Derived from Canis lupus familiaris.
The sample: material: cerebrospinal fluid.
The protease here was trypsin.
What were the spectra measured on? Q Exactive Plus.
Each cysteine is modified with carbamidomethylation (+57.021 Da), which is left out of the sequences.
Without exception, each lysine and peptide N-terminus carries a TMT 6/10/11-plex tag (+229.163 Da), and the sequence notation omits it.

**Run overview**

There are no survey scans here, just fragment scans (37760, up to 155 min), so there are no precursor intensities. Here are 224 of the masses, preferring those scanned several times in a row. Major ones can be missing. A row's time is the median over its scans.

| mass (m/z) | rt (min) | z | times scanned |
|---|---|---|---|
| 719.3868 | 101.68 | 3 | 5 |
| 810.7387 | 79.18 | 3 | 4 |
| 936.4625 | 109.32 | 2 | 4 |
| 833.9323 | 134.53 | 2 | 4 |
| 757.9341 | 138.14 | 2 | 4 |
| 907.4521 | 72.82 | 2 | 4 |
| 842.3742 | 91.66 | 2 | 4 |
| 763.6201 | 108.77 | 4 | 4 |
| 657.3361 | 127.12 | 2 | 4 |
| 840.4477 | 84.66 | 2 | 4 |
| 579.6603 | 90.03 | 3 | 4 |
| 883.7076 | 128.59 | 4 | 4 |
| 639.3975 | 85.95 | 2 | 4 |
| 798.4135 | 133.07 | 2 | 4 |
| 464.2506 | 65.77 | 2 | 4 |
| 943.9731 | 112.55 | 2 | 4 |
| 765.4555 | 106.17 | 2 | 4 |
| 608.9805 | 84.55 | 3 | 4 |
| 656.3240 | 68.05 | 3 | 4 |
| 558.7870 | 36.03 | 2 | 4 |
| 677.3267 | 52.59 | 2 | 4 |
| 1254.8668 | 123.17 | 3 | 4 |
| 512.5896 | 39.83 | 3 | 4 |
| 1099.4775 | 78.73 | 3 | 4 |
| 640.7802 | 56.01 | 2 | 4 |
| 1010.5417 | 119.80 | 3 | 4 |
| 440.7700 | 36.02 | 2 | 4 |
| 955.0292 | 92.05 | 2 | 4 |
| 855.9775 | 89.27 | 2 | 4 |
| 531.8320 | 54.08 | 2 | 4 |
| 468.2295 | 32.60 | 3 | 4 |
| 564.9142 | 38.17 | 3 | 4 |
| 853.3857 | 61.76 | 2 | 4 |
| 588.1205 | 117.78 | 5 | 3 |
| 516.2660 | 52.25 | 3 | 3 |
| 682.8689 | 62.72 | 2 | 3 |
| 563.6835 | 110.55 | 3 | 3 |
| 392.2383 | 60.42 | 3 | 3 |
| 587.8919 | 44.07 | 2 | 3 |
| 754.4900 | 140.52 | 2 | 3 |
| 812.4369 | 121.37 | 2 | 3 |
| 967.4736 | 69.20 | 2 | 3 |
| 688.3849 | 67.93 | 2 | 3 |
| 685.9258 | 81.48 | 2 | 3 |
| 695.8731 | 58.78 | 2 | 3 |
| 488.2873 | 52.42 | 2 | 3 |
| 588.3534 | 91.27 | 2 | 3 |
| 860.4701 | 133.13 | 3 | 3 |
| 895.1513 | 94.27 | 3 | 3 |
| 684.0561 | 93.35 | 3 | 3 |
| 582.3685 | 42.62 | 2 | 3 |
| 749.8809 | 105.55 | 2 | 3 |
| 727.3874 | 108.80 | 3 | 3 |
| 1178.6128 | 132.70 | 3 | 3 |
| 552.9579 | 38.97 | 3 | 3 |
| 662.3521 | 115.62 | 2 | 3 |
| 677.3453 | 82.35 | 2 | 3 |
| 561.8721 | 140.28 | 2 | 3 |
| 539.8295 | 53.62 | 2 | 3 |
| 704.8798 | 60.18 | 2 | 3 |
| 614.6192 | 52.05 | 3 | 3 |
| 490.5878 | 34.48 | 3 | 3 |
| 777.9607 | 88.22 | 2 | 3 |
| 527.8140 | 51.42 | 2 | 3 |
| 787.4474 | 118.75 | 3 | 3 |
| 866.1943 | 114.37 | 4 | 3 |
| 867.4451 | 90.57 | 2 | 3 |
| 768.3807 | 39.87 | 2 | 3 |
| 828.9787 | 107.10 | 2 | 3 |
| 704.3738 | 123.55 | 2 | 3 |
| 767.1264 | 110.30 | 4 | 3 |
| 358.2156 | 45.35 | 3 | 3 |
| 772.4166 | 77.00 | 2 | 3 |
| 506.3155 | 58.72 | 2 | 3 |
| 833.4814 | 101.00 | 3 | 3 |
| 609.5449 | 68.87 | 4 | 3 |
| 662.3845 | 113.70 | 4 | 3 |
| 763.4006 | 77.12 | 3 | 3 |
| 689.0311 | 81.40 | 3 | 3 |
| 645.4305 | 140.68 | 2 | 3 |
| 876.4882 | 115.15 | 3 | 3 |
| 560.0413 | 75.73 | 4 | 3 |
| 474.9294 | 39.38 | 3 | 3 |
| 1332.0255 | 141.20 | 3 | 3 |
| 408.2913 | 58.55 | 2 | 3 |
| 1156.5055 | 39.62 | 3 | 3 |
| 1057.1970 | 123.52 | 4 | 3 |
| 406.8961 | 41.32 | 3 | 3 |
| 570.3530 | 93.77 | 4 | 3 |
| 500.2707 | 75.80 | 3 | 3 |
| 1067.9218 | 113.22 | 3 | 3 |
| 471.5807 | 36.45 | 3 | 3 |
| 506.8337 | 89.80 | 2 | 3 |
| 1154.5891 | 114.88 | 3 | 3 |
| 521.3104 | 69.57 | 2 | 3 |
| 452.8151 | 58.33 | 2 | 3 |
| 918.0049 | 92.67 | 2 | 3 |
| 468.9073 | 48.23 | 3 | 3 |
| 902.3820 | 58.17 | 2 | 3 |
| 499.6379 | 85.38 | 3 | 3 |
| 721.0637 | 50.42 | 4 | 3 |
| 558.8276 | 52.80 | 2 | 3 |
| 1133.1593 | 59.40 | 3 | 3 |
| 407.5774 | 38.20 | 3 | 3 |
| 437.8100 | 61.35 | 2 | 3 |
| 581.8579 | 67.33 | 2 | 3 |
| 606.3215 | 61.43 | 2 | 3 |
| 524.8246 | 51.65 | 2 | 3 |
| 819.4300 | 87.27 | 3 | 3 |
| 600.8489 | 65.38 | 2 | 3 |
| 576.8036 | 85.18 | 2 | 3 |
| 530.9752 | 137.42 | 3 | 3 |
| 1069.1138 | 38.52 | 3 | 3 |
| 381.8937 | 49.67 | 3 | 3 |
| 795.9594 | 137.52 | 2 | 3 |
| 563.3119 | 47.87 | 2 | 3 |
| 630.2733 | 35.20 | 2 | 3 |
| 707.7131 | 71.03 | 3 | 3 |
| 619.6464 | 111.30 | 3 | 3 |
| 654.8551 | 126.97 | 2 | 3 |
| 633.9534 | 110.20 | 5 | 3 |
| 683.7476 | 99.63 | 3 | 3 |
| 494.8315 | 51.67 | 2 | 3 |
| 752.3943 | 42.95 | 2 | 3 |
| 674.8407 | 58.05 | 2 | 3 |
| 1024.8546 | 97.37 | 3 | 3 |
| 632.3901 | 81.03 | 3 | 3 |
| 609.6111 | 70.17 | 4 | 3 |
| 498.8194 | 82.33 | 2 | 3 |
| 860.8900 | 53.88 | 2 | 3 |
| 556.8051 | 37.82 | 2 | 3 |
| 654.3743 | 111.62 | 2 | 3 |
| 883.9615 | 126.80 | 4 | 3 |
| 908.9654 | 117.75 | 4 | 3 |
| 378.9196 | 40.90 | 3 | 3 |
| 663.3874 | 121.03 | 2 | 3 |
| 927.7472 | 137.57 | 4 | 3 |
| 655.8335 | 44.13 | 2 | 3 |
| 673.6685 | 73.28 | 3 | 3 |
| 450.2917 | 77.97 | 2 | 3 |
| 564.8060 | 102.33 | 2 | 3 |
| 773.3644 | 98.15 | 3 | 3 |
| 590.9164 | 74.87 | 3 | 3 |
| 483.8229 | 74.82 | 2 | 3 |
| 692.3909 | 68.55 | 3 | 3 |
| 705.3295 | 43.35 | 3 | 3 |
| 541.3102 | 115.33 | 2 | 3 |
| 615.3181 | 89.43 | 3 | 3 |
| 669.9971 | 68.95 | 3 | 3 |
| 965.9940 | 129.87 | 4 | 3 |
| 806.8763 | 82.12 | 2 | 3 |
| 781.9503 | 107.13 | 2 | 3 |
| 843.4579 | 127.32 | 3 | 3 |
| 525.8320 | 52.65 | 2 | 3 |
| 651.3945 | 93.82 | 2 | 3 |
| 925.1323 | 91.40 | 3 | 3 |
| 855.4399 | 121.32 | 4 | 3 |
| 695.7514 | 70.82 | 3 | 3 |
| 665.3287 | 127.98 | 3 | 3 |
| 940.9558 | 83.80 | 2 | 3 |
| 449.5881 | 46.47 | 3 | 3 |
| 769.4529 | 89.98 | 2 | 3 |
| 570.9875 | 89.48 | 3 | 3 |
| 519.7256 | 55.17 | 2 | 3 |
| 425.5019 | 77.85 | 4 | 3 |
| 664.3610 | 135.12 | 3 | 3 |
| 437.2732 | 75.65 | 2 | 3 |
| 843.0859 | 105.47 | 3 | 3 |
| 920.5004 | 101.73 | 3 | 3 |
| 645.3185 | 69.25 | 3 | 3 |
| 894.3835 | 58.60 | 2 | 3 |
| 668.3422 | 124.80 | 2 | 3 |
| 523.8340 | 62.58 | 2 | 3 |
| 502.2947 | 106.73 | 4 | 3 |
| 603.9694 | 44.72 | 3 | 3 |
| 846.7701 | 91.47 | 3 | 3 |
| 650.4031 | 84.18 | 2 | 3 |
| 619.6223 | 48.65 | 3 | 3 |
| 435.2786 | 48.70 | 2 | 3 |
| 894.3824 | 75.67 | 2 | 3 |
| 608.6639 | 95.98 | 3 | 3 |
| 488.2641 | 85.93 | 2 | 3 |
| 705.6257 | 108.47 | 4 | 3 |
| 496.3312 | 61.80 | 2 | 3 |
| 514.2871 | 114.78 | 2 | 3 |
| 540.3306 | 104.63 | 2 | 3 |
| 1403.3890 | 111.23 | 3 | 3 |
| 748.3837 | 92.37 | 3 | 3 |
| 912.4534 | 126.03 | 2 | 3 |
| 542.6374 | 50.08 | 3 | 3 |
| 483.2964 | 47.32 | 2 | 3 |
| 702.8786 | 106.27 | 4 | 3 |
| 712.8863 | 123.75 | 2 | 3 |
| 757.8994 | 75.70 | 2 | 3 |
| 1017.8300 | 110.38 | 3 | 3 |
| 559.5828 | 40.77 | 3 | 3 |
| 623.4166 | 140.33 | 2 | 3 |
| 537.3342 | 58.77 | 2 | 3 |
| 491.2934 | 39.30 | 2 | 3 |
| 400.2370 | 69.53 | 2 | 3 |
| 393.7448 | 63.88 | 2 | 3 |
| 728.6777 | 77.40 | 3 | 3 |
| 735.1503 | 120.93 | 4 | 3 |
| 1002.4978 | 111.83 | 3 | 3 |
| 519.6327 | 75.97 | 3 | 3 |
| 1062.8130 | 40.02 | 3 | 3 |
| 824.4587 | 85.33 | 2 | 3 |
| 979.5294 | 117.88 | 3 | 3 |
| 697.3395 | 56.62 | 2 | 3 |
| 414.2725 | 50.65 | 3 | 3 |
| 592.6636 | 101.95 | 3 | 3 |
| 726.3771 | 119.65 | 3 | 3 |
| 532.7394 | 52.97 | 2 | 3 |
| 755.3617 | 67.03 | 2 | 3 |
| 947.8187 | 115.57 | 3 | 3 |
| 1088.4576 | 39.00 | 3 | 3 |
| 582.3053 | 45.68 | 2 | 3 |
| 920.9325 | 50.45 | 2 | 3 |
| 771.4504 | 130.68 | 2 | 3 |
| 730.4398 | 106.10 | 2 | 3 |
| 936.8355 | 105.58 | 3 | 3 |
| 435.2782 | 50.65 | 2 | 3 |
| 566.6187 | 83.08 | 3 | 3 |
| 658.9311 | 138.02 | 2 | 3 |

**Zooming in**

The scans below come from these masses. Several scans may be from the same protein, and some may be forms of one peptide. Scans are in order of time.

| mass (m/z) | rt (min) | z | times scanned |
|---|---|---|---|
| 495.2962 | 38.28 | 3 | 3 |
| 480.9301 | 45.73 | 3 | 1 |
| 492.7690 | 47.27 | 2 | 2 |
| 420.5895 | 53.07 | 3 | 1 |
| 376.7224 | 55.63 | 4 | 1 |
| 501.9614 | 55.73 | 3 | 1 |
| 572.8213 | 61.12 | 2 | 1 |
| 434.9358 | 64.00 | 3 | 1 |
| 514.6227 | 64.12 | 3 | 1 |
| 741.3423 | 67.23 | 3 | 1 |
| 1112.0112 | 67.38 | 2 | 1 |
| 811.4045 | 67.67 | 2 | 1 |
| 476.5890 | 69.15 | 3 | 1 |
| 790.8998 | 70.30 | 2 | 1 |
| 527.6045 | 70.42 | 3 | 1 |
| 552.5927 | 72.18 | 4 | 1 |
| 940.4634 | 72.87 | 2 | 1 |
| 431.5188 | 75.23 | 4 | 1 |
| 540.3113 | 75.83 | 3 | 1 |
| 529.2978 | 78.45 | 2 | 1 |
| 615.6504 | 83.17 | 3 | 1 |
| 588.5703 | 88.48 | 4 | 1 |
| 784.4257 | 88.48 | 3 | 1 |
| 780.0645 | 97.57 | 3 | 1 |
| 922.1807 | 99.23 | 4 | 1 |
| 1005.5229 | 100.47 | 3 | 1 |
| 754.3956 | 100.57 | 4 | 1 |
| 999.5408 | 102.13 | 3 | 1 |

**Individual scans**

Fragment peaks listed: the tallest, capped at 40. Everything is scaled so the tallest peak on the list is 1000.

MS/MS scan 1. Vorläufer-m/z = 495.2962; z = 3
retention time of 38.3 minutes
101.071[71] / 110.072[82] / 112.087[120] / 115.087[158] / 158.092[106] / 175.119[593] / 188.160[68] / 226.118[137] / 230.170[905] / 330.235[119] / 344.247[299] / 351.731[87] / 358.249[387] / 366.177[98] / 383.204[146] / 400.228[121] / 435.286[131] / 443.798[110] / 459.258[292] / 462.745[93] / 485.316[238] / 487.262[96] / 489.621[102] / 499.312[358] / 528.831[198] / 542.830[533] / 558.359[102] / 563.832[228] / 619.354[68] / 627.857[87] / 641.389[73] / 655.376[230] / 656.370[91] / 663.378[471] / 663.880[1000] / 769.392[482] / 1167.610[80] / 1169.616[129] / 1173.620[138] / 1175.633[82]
Annotation:
175.119: y1
400.228: y3
487.262: y4
769.392: y7
563.832: y8 2+
358.249: b2 2+
435.286: b4 2+
499.312: b5 2+
542.830: b6 2+
655.376: b8 2+
158.092: y1-NH3
383.204: y3-NH3
330.235: a1
489.621: precursor-NH3 3+
226.118: internal PQ
101.071: Imm-Q
112.087: Imm-R-NH3
230.170: cleaved tag
Leading candidate: QKPGQSPQR
Probability: 0.90
Other contenders: -
From: Ig-like domain-containing protein (A0A8C0MH67)

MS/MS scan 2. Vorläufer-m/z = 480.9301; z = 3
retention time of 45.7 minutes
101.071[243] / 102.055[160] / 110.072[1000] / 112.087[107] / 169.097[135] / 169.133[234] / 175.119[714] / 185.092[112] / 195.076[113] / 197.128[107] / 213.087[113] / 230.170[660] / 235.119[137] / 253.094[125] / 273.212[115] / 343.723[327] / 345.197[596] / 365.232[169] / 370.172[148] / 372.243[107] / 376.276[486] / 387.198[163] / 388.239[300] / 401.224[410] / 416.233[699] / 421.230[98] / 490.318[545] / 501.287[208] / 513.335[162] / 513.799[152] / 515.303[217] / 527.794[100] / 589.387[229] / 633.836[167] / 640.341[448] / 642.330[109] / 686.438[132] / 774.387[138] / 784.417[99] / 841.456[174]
Annotation:
175.119: y1
387.198: y3
640.341: y6
401.224: b5 2+
527.794: b8 2+
633.836: b10 2+
370.172: y3-NH3
784.417: b5-NH3
112.087: Imm-R-NH3
230.170: cleaved tag
Leading candidate: VSNRDPGVPDR
Probability: 0.90
Other contenders: -
From: Ig-like domain-containing protein (A0A8C0MH67)

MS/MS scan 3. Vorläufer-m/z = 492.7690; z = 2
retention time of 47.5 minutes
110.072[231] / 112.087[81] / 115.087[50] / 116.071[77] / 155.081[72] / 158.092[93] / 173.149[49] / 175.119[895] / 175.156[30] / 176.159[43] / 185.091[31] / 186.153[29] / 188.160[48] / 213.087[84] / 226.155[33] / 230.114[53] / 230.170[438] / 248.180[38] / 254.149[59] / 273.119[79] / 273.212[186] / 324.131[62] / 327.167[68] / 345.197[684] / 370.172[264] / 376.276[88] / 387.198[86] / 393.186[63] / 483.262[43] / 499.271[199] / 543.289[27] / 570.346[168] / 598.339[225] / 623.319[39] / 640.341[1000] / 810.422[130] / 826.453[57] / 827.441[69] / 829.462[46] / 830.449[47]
Relative to scan 2, the neutral mass is about 456.25 Da lighter. Shared peaks include that scan's y1, y3 and y6.
Annotation:
175.119: y1
387.198: y3
543.289: y5
640.341: y6
345.197: b1
499.271: b3
598.339: b4
810.422: b6
158.092: y1-NH3
273.119: y2-NH3
370.172: y3-NH3
623.319: y6-NH3
570.346: a4
155.081: internal PG
185.091: internal PD-CO
213.087: internal PD
254.149: internal PGV
112.087: Imm-R-NH3
230.170: cleaved tag
Leading candidate: DPGVPDR
Probability: 0.70
Other contenders: another sequence or form (0.30)
From: Ig-like domain-containing protein (A0A8C0MH67), if the peptide is right

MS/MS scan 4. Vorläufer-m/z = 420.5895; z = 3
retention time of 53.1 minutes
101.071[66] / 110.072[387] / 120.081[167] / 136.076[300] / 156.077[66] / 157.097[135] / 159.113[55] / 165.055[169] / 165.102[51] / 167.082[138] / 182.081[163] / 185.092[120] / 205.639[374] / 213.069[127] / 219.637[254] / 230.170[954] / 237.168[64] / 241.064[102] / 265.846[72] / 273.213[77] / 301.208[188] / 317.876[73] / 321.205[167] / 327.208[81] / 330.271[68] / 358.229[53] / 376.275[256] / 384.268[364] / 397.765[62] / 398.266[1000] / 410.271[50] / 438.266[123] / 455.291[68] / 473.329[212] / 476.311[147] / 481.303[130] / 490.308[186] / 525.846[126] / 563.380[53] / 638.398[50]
Annotation:
182.081: y1
301.208: b1
438.266: b2
219.637: b2 2+
398.266: b3 2+
490.308: b5 2+
481.303: b5-H2O 2+
273.213: a1
410.271: a2
110.072: Imm-H
136.076: Imm-Y
230.170: cleaved tag
Leading candidate: AHKPSVY
Probability: 0.95
Other contenders: -
From: Ig-like domain-containing protein (A0A8I3RZS1)

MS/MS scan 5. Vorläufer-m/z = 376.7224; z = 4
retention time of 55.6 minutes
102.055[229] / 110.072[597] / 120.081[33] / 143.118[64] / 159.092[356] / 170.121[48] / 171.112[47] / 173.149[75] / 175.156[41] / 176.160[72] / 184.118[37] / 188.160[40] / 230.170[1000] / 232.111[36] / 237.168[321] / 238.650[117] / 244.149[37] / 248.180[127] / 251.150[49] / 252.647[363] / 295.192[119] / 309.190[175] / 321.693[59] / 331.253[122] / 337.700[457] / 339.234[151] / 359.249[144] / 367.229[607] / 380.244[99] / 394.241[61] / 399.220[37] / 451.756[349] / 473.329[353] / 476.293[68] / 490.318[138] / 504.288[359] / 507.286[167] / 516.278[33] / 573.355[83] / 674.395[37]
Annotation:
473.329: y2
237.168: y2 2+
367.229: b1
184.118: b1 2+
504.288: b2
252.647: b2 2+
309.190: b3 2+
674.395: b4
337.700: b4 2+
394.241: b5 2+
451.756: b6 2+
516.278: b7 2+
359.249: y1-NH3
339.234: a1
476.293: a2
143.118: internal LG-CO
171.112: internal LG
251.150: internal HL
399.220: internal LGLD
102.055: Imm-E
110.072: Imm-H
230.170: cleaved tag
Leading candidate: HHLGLDEPK
Probability: 0.99
Other contenders: -
From: Insulin-like growth factor-binding protein 2 (LOC119864970, A0A8C0P3Z4)

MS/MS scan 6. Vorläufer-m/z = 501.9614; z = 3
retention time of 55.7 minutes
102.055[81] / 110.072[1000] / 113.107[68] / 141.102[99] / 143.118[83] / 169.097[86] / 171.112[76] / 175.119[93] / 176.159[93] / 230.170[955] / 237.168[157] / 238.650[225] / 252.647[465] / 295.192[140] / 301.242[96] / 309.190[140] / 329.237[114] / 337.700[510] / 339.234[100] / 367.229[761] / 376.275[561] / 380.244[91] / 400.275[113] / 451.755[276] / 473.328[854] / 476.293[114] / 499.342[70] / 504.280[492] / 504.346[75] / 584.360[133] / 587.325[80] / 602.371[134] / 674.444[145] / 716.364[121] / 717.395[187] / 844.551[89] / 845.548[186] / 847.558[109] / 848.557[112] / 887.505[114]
Same neutral mass as scan 5, at another charge and at about the same time. The peaks in common include scan 5's b1, b2 2+, b3 2+, b4 2+, b6 2+, y2 and y2 2+.
Annotation:
376.275: y1
473.328: y2
237.168: y2 2+
602.371: y3
717.395: y4
887.505: y6
367.229: b1
252.647: b2 2+
309.190: b3 2+
337.700: b4 2+
451.755: b6 2+
584.360: y3-H2O
339.234: a1
476.293: a2
143.118: internal LG-CO
171.112: internal LG
102.055: Imm-E
110.072: Imm-H
230.170: cleaved tag
Leading candidate: HHLGLDEPK
Probability: 0.99
Other contenders: -
From: Insulin-like growth factor-binding protein 2 (LOC119864970, A0A8C0P3Z4)

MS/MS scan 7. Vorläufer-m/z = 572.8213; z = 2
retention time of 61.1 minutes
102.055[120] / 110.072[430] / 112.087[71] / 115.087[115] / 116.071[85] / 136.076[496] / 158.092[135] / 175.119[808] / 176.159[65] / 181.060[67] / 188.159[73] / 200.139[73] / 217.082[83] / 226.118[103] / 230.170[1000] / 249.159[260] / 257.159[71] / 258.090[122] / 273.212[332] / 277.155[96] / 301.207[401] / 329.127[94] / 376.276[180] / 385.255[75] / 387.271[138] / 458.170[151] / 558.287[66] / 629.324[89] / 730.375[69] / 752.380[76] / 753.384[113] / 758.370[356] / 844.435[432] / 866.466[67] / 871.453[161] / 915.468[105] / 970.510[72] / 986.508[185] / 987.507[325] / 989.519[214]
Annotation:
175.119: y1
387.271: y3
844.435: y7
301.207: b1
558.287: b3
629.324: b4
758.370: b5
871.453: b6
158.092: y1-NH3
257.159: y2-NH3
273.212: a1
730.375: a5
329.127: internal PCA
458.170: internal PCAE
102.055: Imm-E
112.087: Imm-R-NH3
230.170: cleaved tag
Leading candidate: APCAELVR
Probability: 0.99
Other contenders: -
From: Insulin-like growth factor-binding protein 2 (LOC119864970, A0A8C0P3Z4)

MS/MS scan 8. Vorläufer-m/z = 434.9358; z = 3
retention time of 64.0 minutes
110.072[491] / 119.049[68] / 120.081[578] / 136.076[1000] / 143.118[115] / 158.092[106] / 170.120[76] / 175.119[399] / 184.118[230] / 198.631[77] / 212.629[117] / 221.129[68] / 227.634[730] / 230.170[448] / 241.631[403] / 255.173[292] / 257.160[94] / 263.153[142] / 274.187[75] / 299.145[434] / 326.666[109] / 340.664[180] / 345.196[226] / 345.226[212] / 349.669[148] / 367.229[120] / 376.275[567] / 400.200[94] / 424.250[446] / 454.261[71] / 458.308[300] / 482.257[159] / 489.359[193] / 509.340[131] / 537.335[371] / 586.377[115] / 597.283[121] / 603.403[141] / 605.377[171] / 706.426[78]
Annotation:
376.275: y1
489.359: y2
603.403: y3
367.229: b1
184.118: b1 2+
424.250: b2
212.629: b2 2+
537.335: b3
586.377: y3-NH3
509.340: a3
110.072: Imm-H
136.076: Imm-Y
230.170: cleaved tag
Leading candidate: HGLYNLK
Probability: 0.99
Other contenders: -
From: Insulin-like growth factor-binding protein 2 (LOC119864970, A0A8C0P3Z4)
Looks chimeric with: DHDTFLAVR (3+, m/z 434.91): y1 175.119, y2 274.187, y3 345.226, y4 458.308, b2 482.257, b3 597.283, y5 605.377, y6 706.426

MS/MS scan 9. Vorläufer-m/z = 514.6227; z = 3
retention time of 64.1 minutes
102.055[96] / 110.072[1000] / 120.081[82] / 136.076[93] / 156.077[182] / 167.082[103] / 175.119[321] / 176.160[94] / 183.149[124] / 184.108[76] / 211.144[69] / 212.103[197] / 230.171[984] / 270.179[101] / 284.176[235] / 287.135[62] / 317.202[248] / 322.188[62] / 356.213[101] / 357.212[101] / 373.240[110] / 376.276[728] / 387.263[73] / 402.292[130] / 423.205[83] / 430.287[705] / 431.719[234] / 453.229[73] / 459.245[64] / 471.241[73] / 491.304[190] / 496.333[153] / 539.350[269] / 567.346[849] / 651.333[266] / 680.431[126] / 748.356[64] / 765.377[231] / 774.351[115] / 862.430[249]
Annotation:
376.276: y1
491.304: y2
651.333: y3
765.377: y4
862.430: y5
431.719: y5 2+
317.202: b1
430.287: b2
567.346: b3
284.176: b3 2+
680.431: b4
748.356: y4-NH3
423.205: y5-NH3 2+
402.292: a2
539.350: a3
183.149: internal IP-CO
184.108: internal PN-CO
211.144: internal IP
212.103: internal PN
110.072: Imm-H
230.171: cleaved tag
Leading candidate: SLHIPNCDK
Probability: 0.99
Other contenders: -
From: Insulin-like growth factor-binding protein 2 (LOC119864970, A0A8C0P3Z4)

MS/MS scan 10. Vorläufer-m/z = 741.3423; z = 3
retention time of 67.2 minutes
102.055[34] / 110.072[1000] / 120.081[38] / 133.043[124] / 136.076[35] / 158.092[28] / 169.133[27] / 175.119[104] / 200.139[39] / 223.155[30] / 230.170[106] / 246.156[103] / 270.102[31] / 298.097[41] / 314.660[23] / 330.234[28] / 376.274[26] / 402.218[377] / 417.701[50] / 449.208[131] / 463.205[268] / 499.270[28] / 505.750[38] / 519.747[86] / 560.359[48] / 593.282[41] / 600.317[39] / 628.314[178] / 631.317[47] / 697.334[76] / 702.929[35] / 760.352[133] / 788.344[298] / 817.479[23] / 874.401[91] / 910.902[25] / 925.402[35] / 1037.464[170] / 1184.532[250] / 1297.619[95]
Annotation:
175.119: y1
246.156: y2
631.317: y5
760.352: y6
874.401: y7
1037.464: y8
1184.532: y9
1297.619: y10
910.902: y14 2+
402.218: b2
499.270: b3
628.314: b4
788.344: b5
925.402: b6
463.205: b6 2+
519.747: b7 2+
593.282: b8 2+
158.092: y1-NH3
600.317: a4
270.102: internal CH-CO
298.097: internal CH
102.055: Imm-E
110.072: Imm-H
120.081: Imm-F
133.043: Imm-C(cam)
136.076: Imm-Y
230.170: cleaved tag
Leading candidate: GDPECHLFYNEQQEAR
Probability: 0.99
Other contenders: -
From: Insulin-like growth factor-binding protein 2 (LOC119864970, A0A8C0P3Z4)

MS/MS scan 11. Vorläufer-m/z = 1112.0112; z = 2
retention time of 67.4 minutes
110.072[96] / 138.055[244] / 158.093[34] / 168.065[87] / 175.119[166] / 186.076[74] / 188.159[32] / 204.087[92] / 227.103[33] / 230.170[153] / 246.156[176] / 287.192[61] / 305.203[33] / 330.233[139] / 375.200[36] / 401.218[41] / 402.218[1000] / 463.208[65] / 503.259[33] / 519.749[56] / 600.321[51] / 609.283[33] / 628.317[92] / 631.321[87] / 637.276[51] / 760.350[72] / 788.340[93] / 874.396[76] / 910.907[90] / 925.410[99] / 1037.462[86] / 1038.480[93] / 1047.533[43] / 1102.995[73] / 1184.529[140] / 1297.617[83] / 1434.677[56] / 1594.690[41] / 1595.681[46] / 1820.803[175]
Annotation:
175.119: y1
246.156: y2
375.200: y3
503.259: y4
631.321: y5
760.350: y6
874.396: y7
1037.462: y8
1184.529: y9
1297.617: y10
1434.677: y11
1594.690: y12
1820.803: y14
910.907: y14 2+
287.192: b1
402.218: b2
628.317: b4
788.340: b5
925.410: b6
1038.480: b7
158.093: y1-NH3
600.321: a4
1102.995: precursor-NH3 2+
227.103: internal PE
637.276: internal PECHL
110.072: Imm-H
230.170: cleaved tag
1595.681: y12 isotope
Leading candidate: GDPECHLFYNEQQEAR with an M+1 precursor
Probability: 0.99
Other contenders: -
From: Insulin-like growth factor-binding protein 2 (LOC119864970, A0A8C0P3Z4)

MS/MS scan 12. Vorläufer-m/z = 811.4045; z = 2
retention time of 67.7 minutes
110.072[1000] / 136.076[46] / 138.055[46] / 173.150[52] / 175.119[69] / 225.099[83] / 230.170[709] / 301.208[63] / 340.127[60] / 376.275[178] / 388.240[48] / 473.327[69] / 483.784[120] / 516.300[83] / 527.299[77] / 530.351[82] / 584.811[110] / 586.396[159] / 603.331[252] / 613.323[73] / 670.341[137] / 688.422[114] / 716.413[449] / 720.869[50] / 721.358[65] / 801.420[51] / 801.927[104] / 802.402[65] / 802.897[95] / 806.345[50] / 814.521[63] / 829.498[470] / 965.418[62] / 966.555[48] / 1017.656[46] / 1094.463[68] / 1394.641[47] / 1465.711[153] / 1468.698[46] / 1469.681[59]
Annotation:
301.208: b1
388.240: b2
516.300: b3
603.331: b4
716.413: b5
829.498: b6
966.555: b7
483.784: b7 2+
527.299: b8 2+
584.811: b9 2+
613.323: b10 2+
670.341: b11 2+
720.869: b12 2+
688.422: a5
802.402: precursor-H2O 2+
802.897: precursor-NH3 2+
225.099: internal HS
340.127: internal HSD
110.072: Imm-H
136.076: Imm-Y
230.170: cleaved tag
Leading candidate: ASQSLLHSDGNTY
Probability: 0.99
Other contenders: -
From: Ig-like domain-containing protein (A0A8C0MH67)

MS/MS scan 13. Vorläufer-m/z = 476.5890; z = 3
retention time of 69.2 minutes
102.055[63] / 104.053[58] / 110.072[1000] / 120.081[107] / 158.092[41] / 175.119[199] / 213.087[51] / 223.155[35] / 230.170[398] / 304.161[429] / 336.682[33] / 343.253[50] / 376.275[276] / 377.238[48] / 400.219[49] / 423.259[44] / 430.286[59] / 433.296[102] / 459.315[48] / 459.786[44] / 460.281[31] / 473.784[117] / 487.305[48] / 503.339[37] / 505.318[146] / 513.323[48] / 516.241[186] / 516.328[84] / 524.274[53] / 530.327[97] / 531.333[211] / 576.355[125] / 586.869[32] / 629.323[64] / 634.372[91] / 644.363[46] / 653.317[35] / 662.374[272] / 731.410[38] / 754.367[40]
Annotation:
175.119: y1
304.161: y2
516.241: y4
629.323: y5
343.253: b1
430.286: b2
531.333: b3
662.374: b4
400.219: b5 2+
158.092: y1-NH3
513.323: b3-H2O
644.363: b4-H2O
503.339: a3
213.087: internal PD
102.055: Imm-E
104.053: Imm-M
110.072: Imm-H
230.170: cleaved tag
Leading candidate: ISTMHLPDER
Probability: 0.99
Other contenders: -
From: Insulin-like growth factor-binding protein 2 (LOC119864970, A0A8C0P3Z4)

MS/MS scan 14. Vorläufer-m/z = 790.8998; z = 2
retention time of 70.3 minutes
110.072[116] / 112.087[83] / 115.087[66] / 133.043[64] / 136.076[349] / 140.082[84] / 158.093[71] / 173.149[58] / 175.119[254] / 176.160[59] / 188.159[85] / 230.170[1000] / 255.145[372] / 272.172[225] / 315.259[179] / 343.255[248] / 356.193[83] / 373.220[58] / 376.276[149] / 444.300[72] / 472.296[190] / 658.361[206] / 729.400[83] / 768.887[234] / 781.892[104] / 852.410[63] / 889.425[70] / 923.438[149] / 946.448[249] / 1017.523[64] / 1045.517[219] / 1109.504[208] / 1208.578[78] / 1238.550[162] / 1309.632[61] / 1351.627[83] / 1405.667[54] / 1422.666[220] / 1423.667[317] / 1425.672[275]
Annotation:
175.119: y1
272.172: y2
373.220: y3
852.410: y7
923.438: y8
1109.504: y10
1238.550: y11
343.255: b1
472.296: b2
658.361: b4
729.400: b5
889.425: b6
946.448: b7
1045.517: b8
1208.578: b9
1309.632: b10
158.093: y1-NH3
255.145: y2-NH3
356.193: y3-NH3
315.259: a1
444.300: a2
1017.523: a8
781.892: precursor-H2O 2+
112.087: Imm-R-NH3
133.043: Imm-C(cam)
136.076: Imm-Y
230.170: cleaved tag
Leading candidate: LEGEACGVYTPR
Probability: 0.99
Other contenders: -
From: Insulin-like growth factor-binding protein 2 (LOC119864970, A0A8C0P3Z4)

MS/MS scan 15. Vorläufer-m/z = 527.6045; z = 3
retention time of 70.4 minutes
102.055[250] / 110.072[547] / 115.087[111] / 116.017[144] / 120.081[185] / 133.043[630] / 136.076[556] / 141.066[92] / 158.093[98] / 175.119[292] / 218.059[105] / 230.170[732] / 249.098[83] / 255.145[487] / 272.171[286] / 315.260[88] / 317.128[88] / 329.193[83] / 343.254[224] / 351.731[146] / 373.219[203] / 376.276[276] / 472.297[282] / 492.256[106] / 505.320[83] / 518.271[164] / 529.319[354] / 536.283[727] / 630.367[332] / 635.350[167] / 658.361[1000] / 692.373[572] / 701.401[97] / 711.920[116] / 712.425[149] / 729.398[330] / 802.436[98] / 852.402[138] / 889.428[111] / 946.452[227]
The same neutral mass as scan 14, at another charge and at about the same time. The peaks in common include that scan's b4, b5, b6, b7, y1, y2, y3 and y7.
Annotation:
175.119: y1
272.171: y2
373.219: y3
536.283: y4
635.350: y5
692.373: y6
852.402: y7
343.254: b1
472.297: b2
529.319: b3
658.361: b4
729.398: b5
889.428: b6
946.452: b7
158.093: y1-NH3
255.145: y2-NH3
518.271: y4-H2O
315.260: a1
630.367: a4
701.401: a5
218.059: internal CG
317.128: internal CGV
102.055: Imm-E
133.043: Imm-C(cam)
136.076: Imm-Y
230.170: cleaved tag
Leading candidate: LEGEACGVYTPR
Probability: 0.99
Other contenders: -
From: Insulin-like growth factor-binding protein 2 (LOC119864970, A0A8C0P3Z4)

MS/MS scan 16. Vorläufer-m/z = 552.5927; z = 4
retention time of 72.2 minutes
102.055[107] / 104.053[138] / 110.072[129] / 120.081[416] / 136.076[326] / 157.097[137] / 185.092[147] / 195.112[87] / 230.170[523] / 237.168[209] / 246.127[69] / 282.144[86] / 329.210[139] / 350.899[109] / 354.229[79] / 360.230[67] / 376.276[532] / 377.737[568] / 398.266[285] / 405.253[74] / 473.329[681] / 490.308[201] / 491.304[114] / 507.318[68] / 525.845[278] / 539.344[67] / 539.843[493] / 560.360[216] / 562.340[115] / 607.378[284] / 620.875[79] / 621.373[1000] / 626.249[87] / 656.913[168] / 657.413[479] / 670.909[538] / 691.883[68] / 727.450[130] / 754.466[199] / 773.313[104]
Annotation:
376.276: y1
473.329: y2
237.168: y2 2+
560.360: y3
657.413: y4
329.210: y4 2+
754.466: y5
377.737: y5 2+
398.266: b3 2+
490.308: b5 2+
539.843: b6 2+
360.230: b6 3+
621.373: b7 2+
670.909: b8 2+
727.450: b9 2+
157.097: internal PS-CO
185.092: internal PS
195.112: internal PP
282.144: internal PPS
110.072: Imm-H
136.076: Imm-Y
230.170: cleaved tag
Leading candidate: AHKPSVYVLPPSPK
Probability: 0.99
Other contenders: -
From: Ig-like domain-containing protein (A0A8I3RZS1)

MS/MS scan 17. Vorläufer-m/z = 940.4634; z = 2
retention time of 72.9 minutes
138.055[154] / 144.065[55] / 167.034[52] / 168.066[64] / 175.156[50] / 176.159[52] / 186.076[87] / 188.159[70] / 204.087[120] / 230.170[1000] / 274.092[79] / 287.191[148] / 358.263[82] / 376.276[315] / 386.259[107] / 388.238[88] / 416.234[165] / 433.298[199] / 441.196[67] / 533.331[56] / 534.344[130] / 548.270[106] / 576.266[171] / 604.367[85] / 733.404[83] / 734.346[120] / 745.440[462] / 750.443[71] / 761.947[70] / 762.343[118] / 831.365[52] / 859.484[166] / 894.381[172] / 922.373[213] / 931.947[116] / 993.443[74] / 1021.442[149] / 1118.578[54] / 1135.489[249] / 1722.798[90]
Annotation:
376.276: y1
433.298: y2
534.344: y3
745.440: y5
859.484: y6
1118.578: y8
287.191: b1
416.234: b2
576.266: b3
762.343: b4
922.373: b5
1021.442: b6
1135.489: b7
358.263: y1-H2O
388.238: a2
548.270: a3
734.346: a4
894.381: a5
993.443: a6
931.947: precursor-NH3 2+
230.170: cleaved tag
Leading candidate: GECWCVNPNTGK
Probability: 0.99
Other contenders: -
From: Insulin-like growth factor-binding protein 2 (LOC119864970, A0A8C0P3Z4)

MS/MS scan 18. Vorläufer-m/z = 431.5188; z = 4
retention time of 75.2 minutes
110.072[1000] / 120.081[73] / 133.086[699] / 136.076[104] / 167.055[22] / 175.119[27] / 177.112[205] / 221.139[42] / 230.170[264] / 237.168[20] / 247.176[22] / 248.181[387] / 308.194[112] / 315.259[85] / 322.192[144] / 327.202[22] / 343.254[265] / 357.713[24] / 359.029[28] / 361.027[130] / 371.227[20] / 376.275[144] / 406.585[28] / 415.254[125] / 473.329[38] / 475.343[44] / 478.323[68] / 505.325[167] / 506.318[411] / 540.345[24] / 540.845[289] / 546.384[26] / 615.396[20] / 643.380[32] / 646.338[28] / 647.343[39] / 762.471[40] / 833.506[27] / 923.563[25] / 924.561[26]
Annotation:
376.275: y1
540.845: y5 2+
406.585: y6 3+
343.254: b1
506.318: b2
643.380: b3
322.192: b3 2+
315.259: a1
478.323: a2
110.072: Imm-H
136.076: Imm-Y
230.170: cleaved tag
Leading candidate: IYHKVM[Oxidation]TK
Probability: 0.35
Other contenders: another sequence or form (0.65)
From: Acyl-coenzyme A oxidase (A0A8C0S5L0), if the peptide is right

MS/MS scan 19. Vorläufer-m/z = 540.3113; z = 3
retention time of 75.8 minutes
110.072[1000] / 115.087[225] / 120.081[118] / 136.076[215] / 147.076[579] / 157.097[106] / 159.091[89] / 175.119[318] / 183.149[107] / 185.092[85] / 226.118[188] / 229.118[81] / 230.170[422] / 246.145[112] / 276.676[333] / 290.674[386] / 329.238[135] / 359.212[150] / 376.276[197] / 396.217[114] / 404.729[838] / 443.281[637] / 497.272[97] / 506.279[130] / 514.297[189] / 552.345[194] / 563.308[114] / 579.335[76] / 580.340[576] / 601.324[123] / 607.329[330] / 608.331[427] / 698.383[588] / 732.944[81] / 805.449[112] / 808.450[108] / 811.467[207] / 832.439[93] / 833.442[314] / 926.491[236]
Annotation:
175.119: y1
514.297: y4
601.324: y5
698.383: y6
811.467: y7
926.491: y8
329.238: b1
443.281: b2
580.340: b3
290.674: b3 2+
808.450: b5
404.729: b5 2+
497.272: y4-NH3
563.308: b3-NH3
396.217: b5-NH3 2+
552.345: a3
157.097: internal PS-CO
185.092: internal PS
229.118: internal ID
110.072: Imm-H
230.170: cleaved tag
Leading candidate: VNHIDLPSPIER
Probability: 0.99
Other contenders: -
From: Ig-like domain-containing protein (A0A8I3RZS1)

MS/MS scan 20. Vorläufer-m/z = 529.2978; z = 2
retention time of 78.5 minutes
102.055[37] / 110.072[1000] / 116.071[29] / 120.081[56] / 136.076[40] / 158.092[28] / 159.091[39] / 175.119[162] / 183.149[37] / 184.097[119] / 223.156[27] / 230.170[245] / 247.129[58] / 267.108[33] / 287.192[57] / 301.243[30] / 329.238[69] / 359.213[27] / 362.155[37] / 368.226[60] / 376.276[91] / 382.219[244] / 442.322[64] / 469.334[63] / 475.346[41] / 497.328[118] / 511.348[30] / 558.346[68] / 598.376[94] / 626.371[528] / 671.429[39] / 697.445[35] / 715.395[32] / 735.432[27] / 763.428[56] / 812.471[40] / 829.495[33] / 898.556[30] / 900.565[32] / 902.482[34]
Annotation:
287.192: b1
497.328: b3
626.371: b4
763.428: b5
382.219: b5 2+
469.334: a3
598.376: a4
735.432: a5
267.108: internal EH
102.055: Imm-E
110.072: Imm-H
136.076: Imm-Y
230.170: cleaved tag
Leading candidate: GPLEHLY
Probability: 0.60
Other contenders: another sequence or form (0.40)
From: Insulin-like growth factor-binding protein 2 (LOC119864970, A0A8C0P3Z4), if the peptide is right

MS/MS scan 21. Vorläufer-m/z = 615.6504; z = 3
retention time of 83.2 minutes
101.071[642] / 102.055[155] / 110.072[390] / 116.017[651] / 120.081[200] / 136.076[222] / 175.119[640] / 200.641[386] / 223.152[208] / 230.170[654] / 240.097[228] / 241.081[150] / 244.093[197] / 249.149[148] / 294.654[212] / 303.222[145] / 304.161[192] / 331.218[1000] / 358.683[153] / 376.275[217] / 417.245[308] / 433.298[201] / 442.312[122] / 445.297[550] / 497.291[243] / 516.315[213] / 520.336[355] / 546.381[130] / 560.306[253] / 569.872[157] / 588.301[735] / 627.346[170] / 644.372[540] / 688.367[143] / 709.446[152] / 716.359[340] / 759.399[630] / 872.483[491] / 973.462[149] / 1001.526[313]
Annotation:
175.119: y1
304.161: y2
417.245: y3
516.315: y4
644.372: y5
759.399: y6
872.483: y7
1001.526: y8
331.218: b1
588.301: b3
716.359: b4
973.462: b6
627.346: y5-NH3
303.222: a1
560.306: a3
688.367: a4
244.093: internal DQ
101.071: Imm-Q
102.055: Imm-E
230.170: cleaved tag
Leading candidate: TPCQQELDQVLER
Probability: 0.99
Other contenders: -
From: Insulin-like growth factor-binding protein 2 (LOC119864970, A0A8C0P3Z4)

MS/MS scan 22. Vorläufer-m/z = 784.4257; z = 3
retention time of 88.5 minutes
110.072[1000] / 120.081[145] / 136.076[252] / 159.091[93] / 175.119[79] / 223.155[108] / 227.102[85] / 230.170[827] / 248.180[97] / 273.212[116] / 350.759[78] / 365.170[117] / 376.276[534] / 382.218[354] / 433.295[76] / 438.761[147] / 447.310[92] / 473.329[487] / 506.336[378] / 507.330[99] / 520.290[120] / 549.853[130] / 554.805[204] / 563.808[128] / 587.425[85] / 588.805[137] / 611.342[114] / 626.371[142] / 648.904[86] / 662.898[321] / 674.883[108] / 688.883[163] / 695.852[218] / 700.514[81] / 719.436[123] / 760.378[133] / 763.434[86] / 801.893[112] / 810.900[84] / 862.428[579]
Against scan 9, the neutral mass is about 809.41 Da heavier. Recurring here: scan 9's y1 and y5. Moved by the same mass, divided by the ion's charge: scan 9's b3 2+ to 688.883 (b10 2+ here).
Annotation:
376.276: y1
862.428: y5
626.371: b4
763.434: b5
382.218: b5 2+
438.761: b6 2+
520.290: b7 2+
563.808: b8 2+
688.883: b10 2+
554.805: b8-H2O 2+
611.342: b9-H2O 2+
110.072: Imm-H
136.076: Imm-Y
230.170: cleaved tag
Leading candidate: GPLEHLYSLHIPNCDK
Probability: 0.99
Other contenders: -
From: Insulin-like growth factor-binding protein 2 (LOC119864970, A0A8C0P3Z4)

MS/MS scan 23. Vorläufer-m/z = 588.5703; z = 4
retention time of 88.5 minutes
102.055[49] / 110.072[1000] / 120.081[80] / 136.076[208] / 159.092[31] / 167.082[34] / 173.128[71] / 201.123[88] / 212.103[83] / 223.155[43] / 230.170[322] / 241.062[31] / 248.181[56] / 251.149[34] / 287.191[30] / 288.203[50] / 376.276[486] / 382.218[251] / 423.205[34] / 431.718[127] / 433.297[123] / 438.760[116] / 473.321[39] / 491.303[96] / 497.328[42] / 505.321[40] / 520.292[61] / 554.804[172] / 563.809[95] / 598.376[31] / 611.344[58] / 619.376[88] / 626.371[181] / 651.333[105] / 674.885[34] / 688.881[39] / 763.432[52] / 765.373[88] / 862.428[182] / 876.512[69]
The same neutral mass as scan 22, at another charge and at about the same time. Shared peaks include scan 22's b5, b5 2+, b6 2+, b7 2+, b8 2+, b10 2+, y1 and y5.
Annotation:
376.276: y1
491.303: y2
651.333: y3
765.373: y4
862.428: y5
431.718: y5 2+
287.191: b1
497.328: b3
626.371: b4
763.432: b5
382.218: b5 2+
876.512: b6
438.760: b6 2+
520.292: b7 2+
563.809: b8 2+
688.881: b10 2+
423.205: y5-NH3 2+
554.804: b8-H2O 2+
611.344: b9-H2O 2+
598.376: a4
173.128: internal SL-CO
201.123: internal SL
212.103: internal PN
223.155: internal HL-CO
251.149: internal HL
102.055: Imm-E
110.072: Imm-H
136.076: Imm-Y
230.170: cleaved tag
Leading candidate: GPLEHLYSLHIPNCDK
Probability: 0.99
Other contenders: -
From: Insulin-like growth factor-binding protein 2 (LOC119864970, A0A8C0P3Z4)

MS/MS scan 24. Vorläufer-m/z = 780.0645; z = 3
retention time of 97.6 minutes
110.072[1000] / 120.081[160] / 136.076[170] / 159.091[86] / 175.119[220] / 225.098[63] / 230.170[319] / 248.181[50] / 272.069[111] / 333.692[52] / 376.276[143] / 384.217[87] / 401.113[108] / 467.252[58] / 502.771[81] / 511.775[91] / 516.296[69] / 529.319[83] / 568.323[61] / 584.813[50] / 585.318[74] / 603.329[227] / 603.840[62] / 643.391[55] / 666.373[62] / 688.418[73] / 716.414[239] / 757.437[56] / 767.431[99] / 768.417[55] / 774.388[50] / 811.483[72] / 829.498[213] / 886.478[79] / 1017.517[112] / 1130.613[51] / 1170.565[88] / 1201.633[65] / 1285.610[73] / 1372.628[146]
Compared with scan 12, the neutral mass is about 716.38 Da heavier. The peaks in common include that scan's b3, b4, b5, b6 and b9 2+.
Annotation:
175.119: y1
1170.565: y9
1372.628: y11
516.296: b3
603.329: b4
716.414: b5
829.498: b6
584.813: b9 2+
585.318: b4-H2O
811.483: b6-H2O
688.418: a5
774.388: precursor-NH3 3+
225.098: internal HS
110.072: Imm-H
120.081: Imm-F
136.076: Imm-Y
159.091: Imm-W
230.170: cleaved tag
Leading candidate: ASQSLLHSDGNTYLNWFR
Probability: 0.90
Other contenders: -
From: Ig-like domain-containing protein (A0A8C0MH67)

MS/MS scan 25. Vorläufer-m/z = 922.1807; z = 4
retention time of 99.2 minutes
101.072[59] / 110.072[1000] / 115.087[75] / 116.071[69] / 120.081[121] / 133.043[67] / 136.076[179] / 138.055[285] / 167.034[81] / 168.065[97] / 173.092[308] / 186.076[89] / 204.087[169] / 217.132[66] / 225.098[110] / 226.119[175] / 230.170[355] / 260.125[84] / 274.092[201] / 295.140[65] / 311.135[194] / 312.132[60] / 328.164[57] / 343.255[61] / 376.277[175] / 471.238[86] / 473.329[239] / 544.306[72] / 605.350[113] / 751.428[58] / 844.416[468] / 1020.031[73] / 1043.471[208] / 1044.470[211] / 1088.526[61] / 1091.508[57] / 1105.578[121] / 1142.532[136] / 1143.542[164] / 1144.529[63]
Annotation:
173.092: y2
260.125: y3
544.306: b2
844.416: b5
1088.526: b7
312.132: internal SHS
101.072: Imm-Q
110.072: Imm-H
120.081: Imm-F
133.043: Imm-C(cam)
136.076: Imm-Y
230.170: cleaved tag
Leading candidate: WQQGDPFTCAVMHETLQNHYTDLSLSHSPG
Probability: 0.60
Other contenders: another sequence or form (0.40)
From: Ig-like domain-containing protein (A0A8I3RZS1), if the peptide is right

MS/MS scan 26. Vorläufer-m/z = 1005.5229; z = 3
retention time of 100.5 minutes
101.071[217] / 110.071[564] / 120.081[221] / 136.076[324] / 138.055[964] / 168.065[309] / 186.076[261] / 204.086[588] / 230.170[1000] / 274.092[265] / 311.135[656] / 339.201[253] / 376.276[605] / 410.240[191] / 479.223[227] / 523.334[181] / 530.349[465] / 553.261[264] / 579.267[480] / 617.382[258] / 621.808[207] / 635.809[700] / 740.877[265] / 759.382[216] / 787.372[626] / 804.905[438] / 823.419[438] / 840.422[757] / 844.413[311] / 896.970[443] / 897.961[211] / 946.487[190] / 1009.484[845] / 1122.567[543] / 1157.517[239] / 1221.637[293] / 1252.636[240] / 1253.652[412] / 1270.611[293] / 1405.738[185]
Annotation:
376.276: y1
823.419: y5
1009.484: y7
1122.567: y8
1221.637: y9
553.261: b2
787.372: b4
1157.517: b8
579.267: b8 2+
1270.611: b9
635.809: b9 2+
740.877: b11 2+
804.905: b12 2+
840.422: b13 2+
896.970: b14 2+
759.382: a4
339.201: internal PLQ
410.240: internal PLQA
101.071: Imm-Q
110.071: Imm-H
136.076: Imm-Y
230.170: cleaved tag
Leading candidate: CYPHPGSELPLQALVLGEGTCEK with an M+1 precursor
Probability: 0.99
Other contenders: -
From: Insulin-like growth factor-binding protein 2 (LOC119864970, A0A8C0P3Z4)

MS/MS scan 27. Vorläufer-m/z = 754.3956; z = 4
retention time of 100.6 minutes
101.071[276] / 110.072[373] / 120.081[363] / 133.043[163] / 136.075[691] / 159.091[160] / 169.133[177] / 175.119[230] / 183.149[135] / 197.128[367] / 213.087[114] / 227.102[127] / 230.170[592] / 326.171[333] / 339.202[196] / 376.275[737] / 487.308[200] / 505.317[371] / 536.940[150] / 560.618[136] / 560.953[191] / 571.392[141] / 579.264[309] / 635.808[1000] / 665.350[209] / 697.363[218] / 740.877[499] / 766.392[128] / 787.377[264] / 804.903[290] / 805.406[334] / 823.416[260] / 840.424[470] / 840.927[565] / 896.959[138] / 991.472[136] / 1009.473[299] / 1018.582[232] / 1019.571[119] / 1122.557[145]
Annotation:
376.275: y1
505.317: y2
665.350: y3
766.392: y4
823.416: y5
1009.473: y7
1122.557: y8
787.377: b4
579.264: b8 2+
635.808: b9 2+
740.877: b11 2+
804.903: b12 2+
840.424: b13 2+
896.959: b14 2+
487.308: y2-H2O
805.406: y5-H2O
991.472: y7-H2O
339.202: internal PLQ
101.071: Imm-Q
110.072: Imm-H
133.043: Imm-C(cam)
136.075: Imm-Y
230.170: cleaved tag
840.927: b13 2+ isotope
Leading candidate: CYPHPGSELPLQALVLGEGTCEK with an M+1 precursor
Probability: 0.99
Other contenders: -
From: Insulin-like growth factor-binding protein 2 (LOC119864970, A0A8C0P3Z4)

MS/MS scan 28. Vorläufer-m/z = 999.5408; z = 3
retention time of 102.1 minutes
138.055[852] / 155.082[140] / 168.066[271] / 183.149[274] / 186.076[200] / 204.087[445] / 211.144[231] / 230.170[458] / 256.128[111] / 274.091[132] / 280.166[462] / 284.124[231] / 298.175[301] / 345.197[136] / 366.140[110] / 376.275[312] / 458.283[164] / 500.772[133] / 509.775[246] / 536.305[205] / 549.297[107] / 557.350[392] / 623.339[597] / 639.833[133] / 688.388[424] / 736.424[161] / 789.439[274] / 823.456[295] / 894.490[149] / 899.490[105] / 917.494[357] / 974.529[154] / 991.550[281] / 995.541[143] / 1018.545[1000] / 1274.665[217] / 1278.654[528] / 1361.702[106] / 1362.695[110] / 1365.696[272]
Annotation:
376.275: y1
536.305: y2
623.339: y3
736.424: y4
823.456: y5
894.490: y6
995.541: y7
1278.654: y10
639.833: y10 2+
1365.696: y11
345.197: b1
458.283: b2
557.350: b3
688.388: b4
789.439: b5
917.494: b6
1018.545: b7
899.490: b6-H2O
155.082: internal PG
284.124: internal PGE
230.170: cleaved tag
Leading candidate: DIVMTQTP[Oxidation]LSLSVSPGETASISCK with an M+1 precursor
Probability: 0.90
Other contenders: -
From: Ig-like domain-containing protein (A0A8C0MH67)

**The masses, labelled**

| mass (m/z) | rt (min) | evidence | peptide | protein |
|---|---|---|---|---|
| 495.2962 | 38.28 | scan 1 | QKPGQSPQR | Ig-like domain-containing protein (A0A8C0MH67) |
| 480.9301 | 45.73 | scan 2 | VSNRDPGVPDR | Ig-like domain-containing protein (A0A8C0MH67) |
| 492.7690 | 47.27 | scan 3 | DPGVPDR (uncertain) | Ig-like domain-containing protein (A0A8C0MH67), if the peptide is right |
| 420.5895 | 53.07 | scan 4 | AHKPSVY | Ig-like domain-containing protein (A0A8I3RZS1) |
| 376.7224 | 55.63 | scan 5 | HHLGLDEPK | Insulin-like growth factor-binding protein 2 (A0A8C0P3Z4) |
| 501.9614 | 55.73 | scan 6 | HHLGLDEPK | Insulin-like growth factor-binding protein 2 (A0A8C0P3Z4) |
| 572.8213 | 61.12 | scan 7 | APCAELVR | Insulin-like growth factor-binding protein 2 (A0A8C0P3Z4) |
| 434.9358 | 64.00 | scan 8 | HGLYNLK | Insulin-like growth factor-binding protein 2 (A0A8C0P3Z4) |
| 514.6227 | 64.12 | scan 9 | SLHIPNCDK | Insulin-like growth factor-binding protein 2 (A0A8C0P3Z4) |
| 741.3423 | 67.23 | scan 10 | GDPECHLFYNEQQEAR | Insulin-like growth factor-binding protein 2 (A0A8C0P3Z4) |
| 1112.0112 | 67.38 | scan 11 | GDPECHLFYNEQQEAR with an M+1 precursor | Insulin-like growth factor-binding protein 2 (A0A8C0P3Z4) |
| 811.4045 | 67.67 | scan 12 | ASQSLLHSDGNTY | Ig-like domain-containing protein (A0A8C0MH67) |
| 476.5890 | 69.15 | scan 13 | ISTMHLPDER | Insulin-like growth factor-binding protein 2 (A0A8C0P3Z4) |
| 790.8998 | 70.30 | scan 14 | LEGEACGVYTPR | Insulin-like growth factor-binding protein 2 (A0A8C0P3Z4) |
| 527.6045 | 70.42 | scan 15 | LEGEACGVYTPR | Insulin-like growth factor-binding protein 2 (A0A8C0P3Z4) |
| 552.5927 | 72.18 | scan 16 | AHKPSVYVLPPSPK | Ig-like domain-containing protein (A0A8I3RZS1) |
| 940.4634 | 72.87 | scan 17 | GECWCVNPNTGK | Insulin-like growth factor-binding protein 2 (A0A8C0P3Z4) |
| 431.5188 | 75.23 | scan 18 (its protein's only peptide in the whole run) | IYHKVM[Oxidation]TK (only a guess) | Acyl-coenzyme A oxidase (A0A8C0S5L0), if the peptide is right (rests on one peptide) |
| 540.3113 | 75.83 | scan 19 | VNHIDLPSPIER | Ig-like domain-containing protein (A0A8I3RZS1) |
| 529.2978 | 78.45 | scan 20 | GPLEHLY (uncertain) | Insulin-like growth factor-binding protein 2 (A0A8C0P3Z4), if the peptide is right |
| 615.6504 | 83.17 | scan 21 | TPCQQELDQVLER | Insulin-like growth factor-binding protein 2 (A0A8C0P3Z4) |
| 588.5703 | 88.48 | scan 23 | GPLEHLYSLHIPNCDK | Insulin-like growth factor-binding protein 2 (A0A8C0P3Z4) |
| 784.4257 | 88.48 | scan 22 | GPLEHLYSLHIPNCDK | Insulin-like growth factor-binding protein 2 (A0A8C0P3Z4) |
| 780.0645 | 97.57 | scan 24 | ASQSLLHSDGNTYLNWFR | Ig-like domain-containing protein (A0A8C0MH67) |
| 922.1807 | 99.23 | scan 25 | WQQGDPFTCAVMHETLQNHYTDLSLSHSPG (uncertain) | Ig-like domain-containing protein (A0A8I3RZS1), if the peptide is right |
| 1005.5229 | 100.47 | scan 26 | CYPHPGSELPLQALVLGEGTCEK with an M+1 precursor | Insulin-like growth factor-binding protein 2 (A0A8C0P3Z4) |
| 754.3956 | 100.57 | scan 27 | CYPHPGSELPLQALVLGEGTCEK with an M+1 precursor | Insulin-like growth factor-binding protein 2 (A0A8C0P3Z4) |
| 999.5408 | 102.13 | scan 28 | DIVMTQTP[Oxidation]LSLSVSPGETASISCK with an M+1 precursor | Ig-like domain-containing protein (A0A8C0MH67) |

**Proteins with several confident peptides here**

- Scans 1, 2, 12, 24 and 28: 5 peptides of Ig-like domain-containing protein (A0A8C0MH67). These scans cover residues 1-51 and 56-66 of its 106 residues. Scan 3 may belong here too.
- Scans 4, 16 and 19: 3 peptides of Ig-like domain-containing protein (A0A8I3RZS1). These scans cover residues 341-352 and 361-374 of its 468 residues. Scan 25 may belong here too.
- Scans 5, 6, 7, 8, 9, 10, 11, 13, 14, 15, 17, 21, 22, 23, 26 and 27: 11 peptides of Insulin-like growth factor-binding protein 2 (LOC119864970, A0A8C0P3Z4). These scans cover residues 85-92, 105-116, 123-145, 220-228, 237-282, 293-304 and 314-329 of its 337 residues. Scan 20 may belong here too.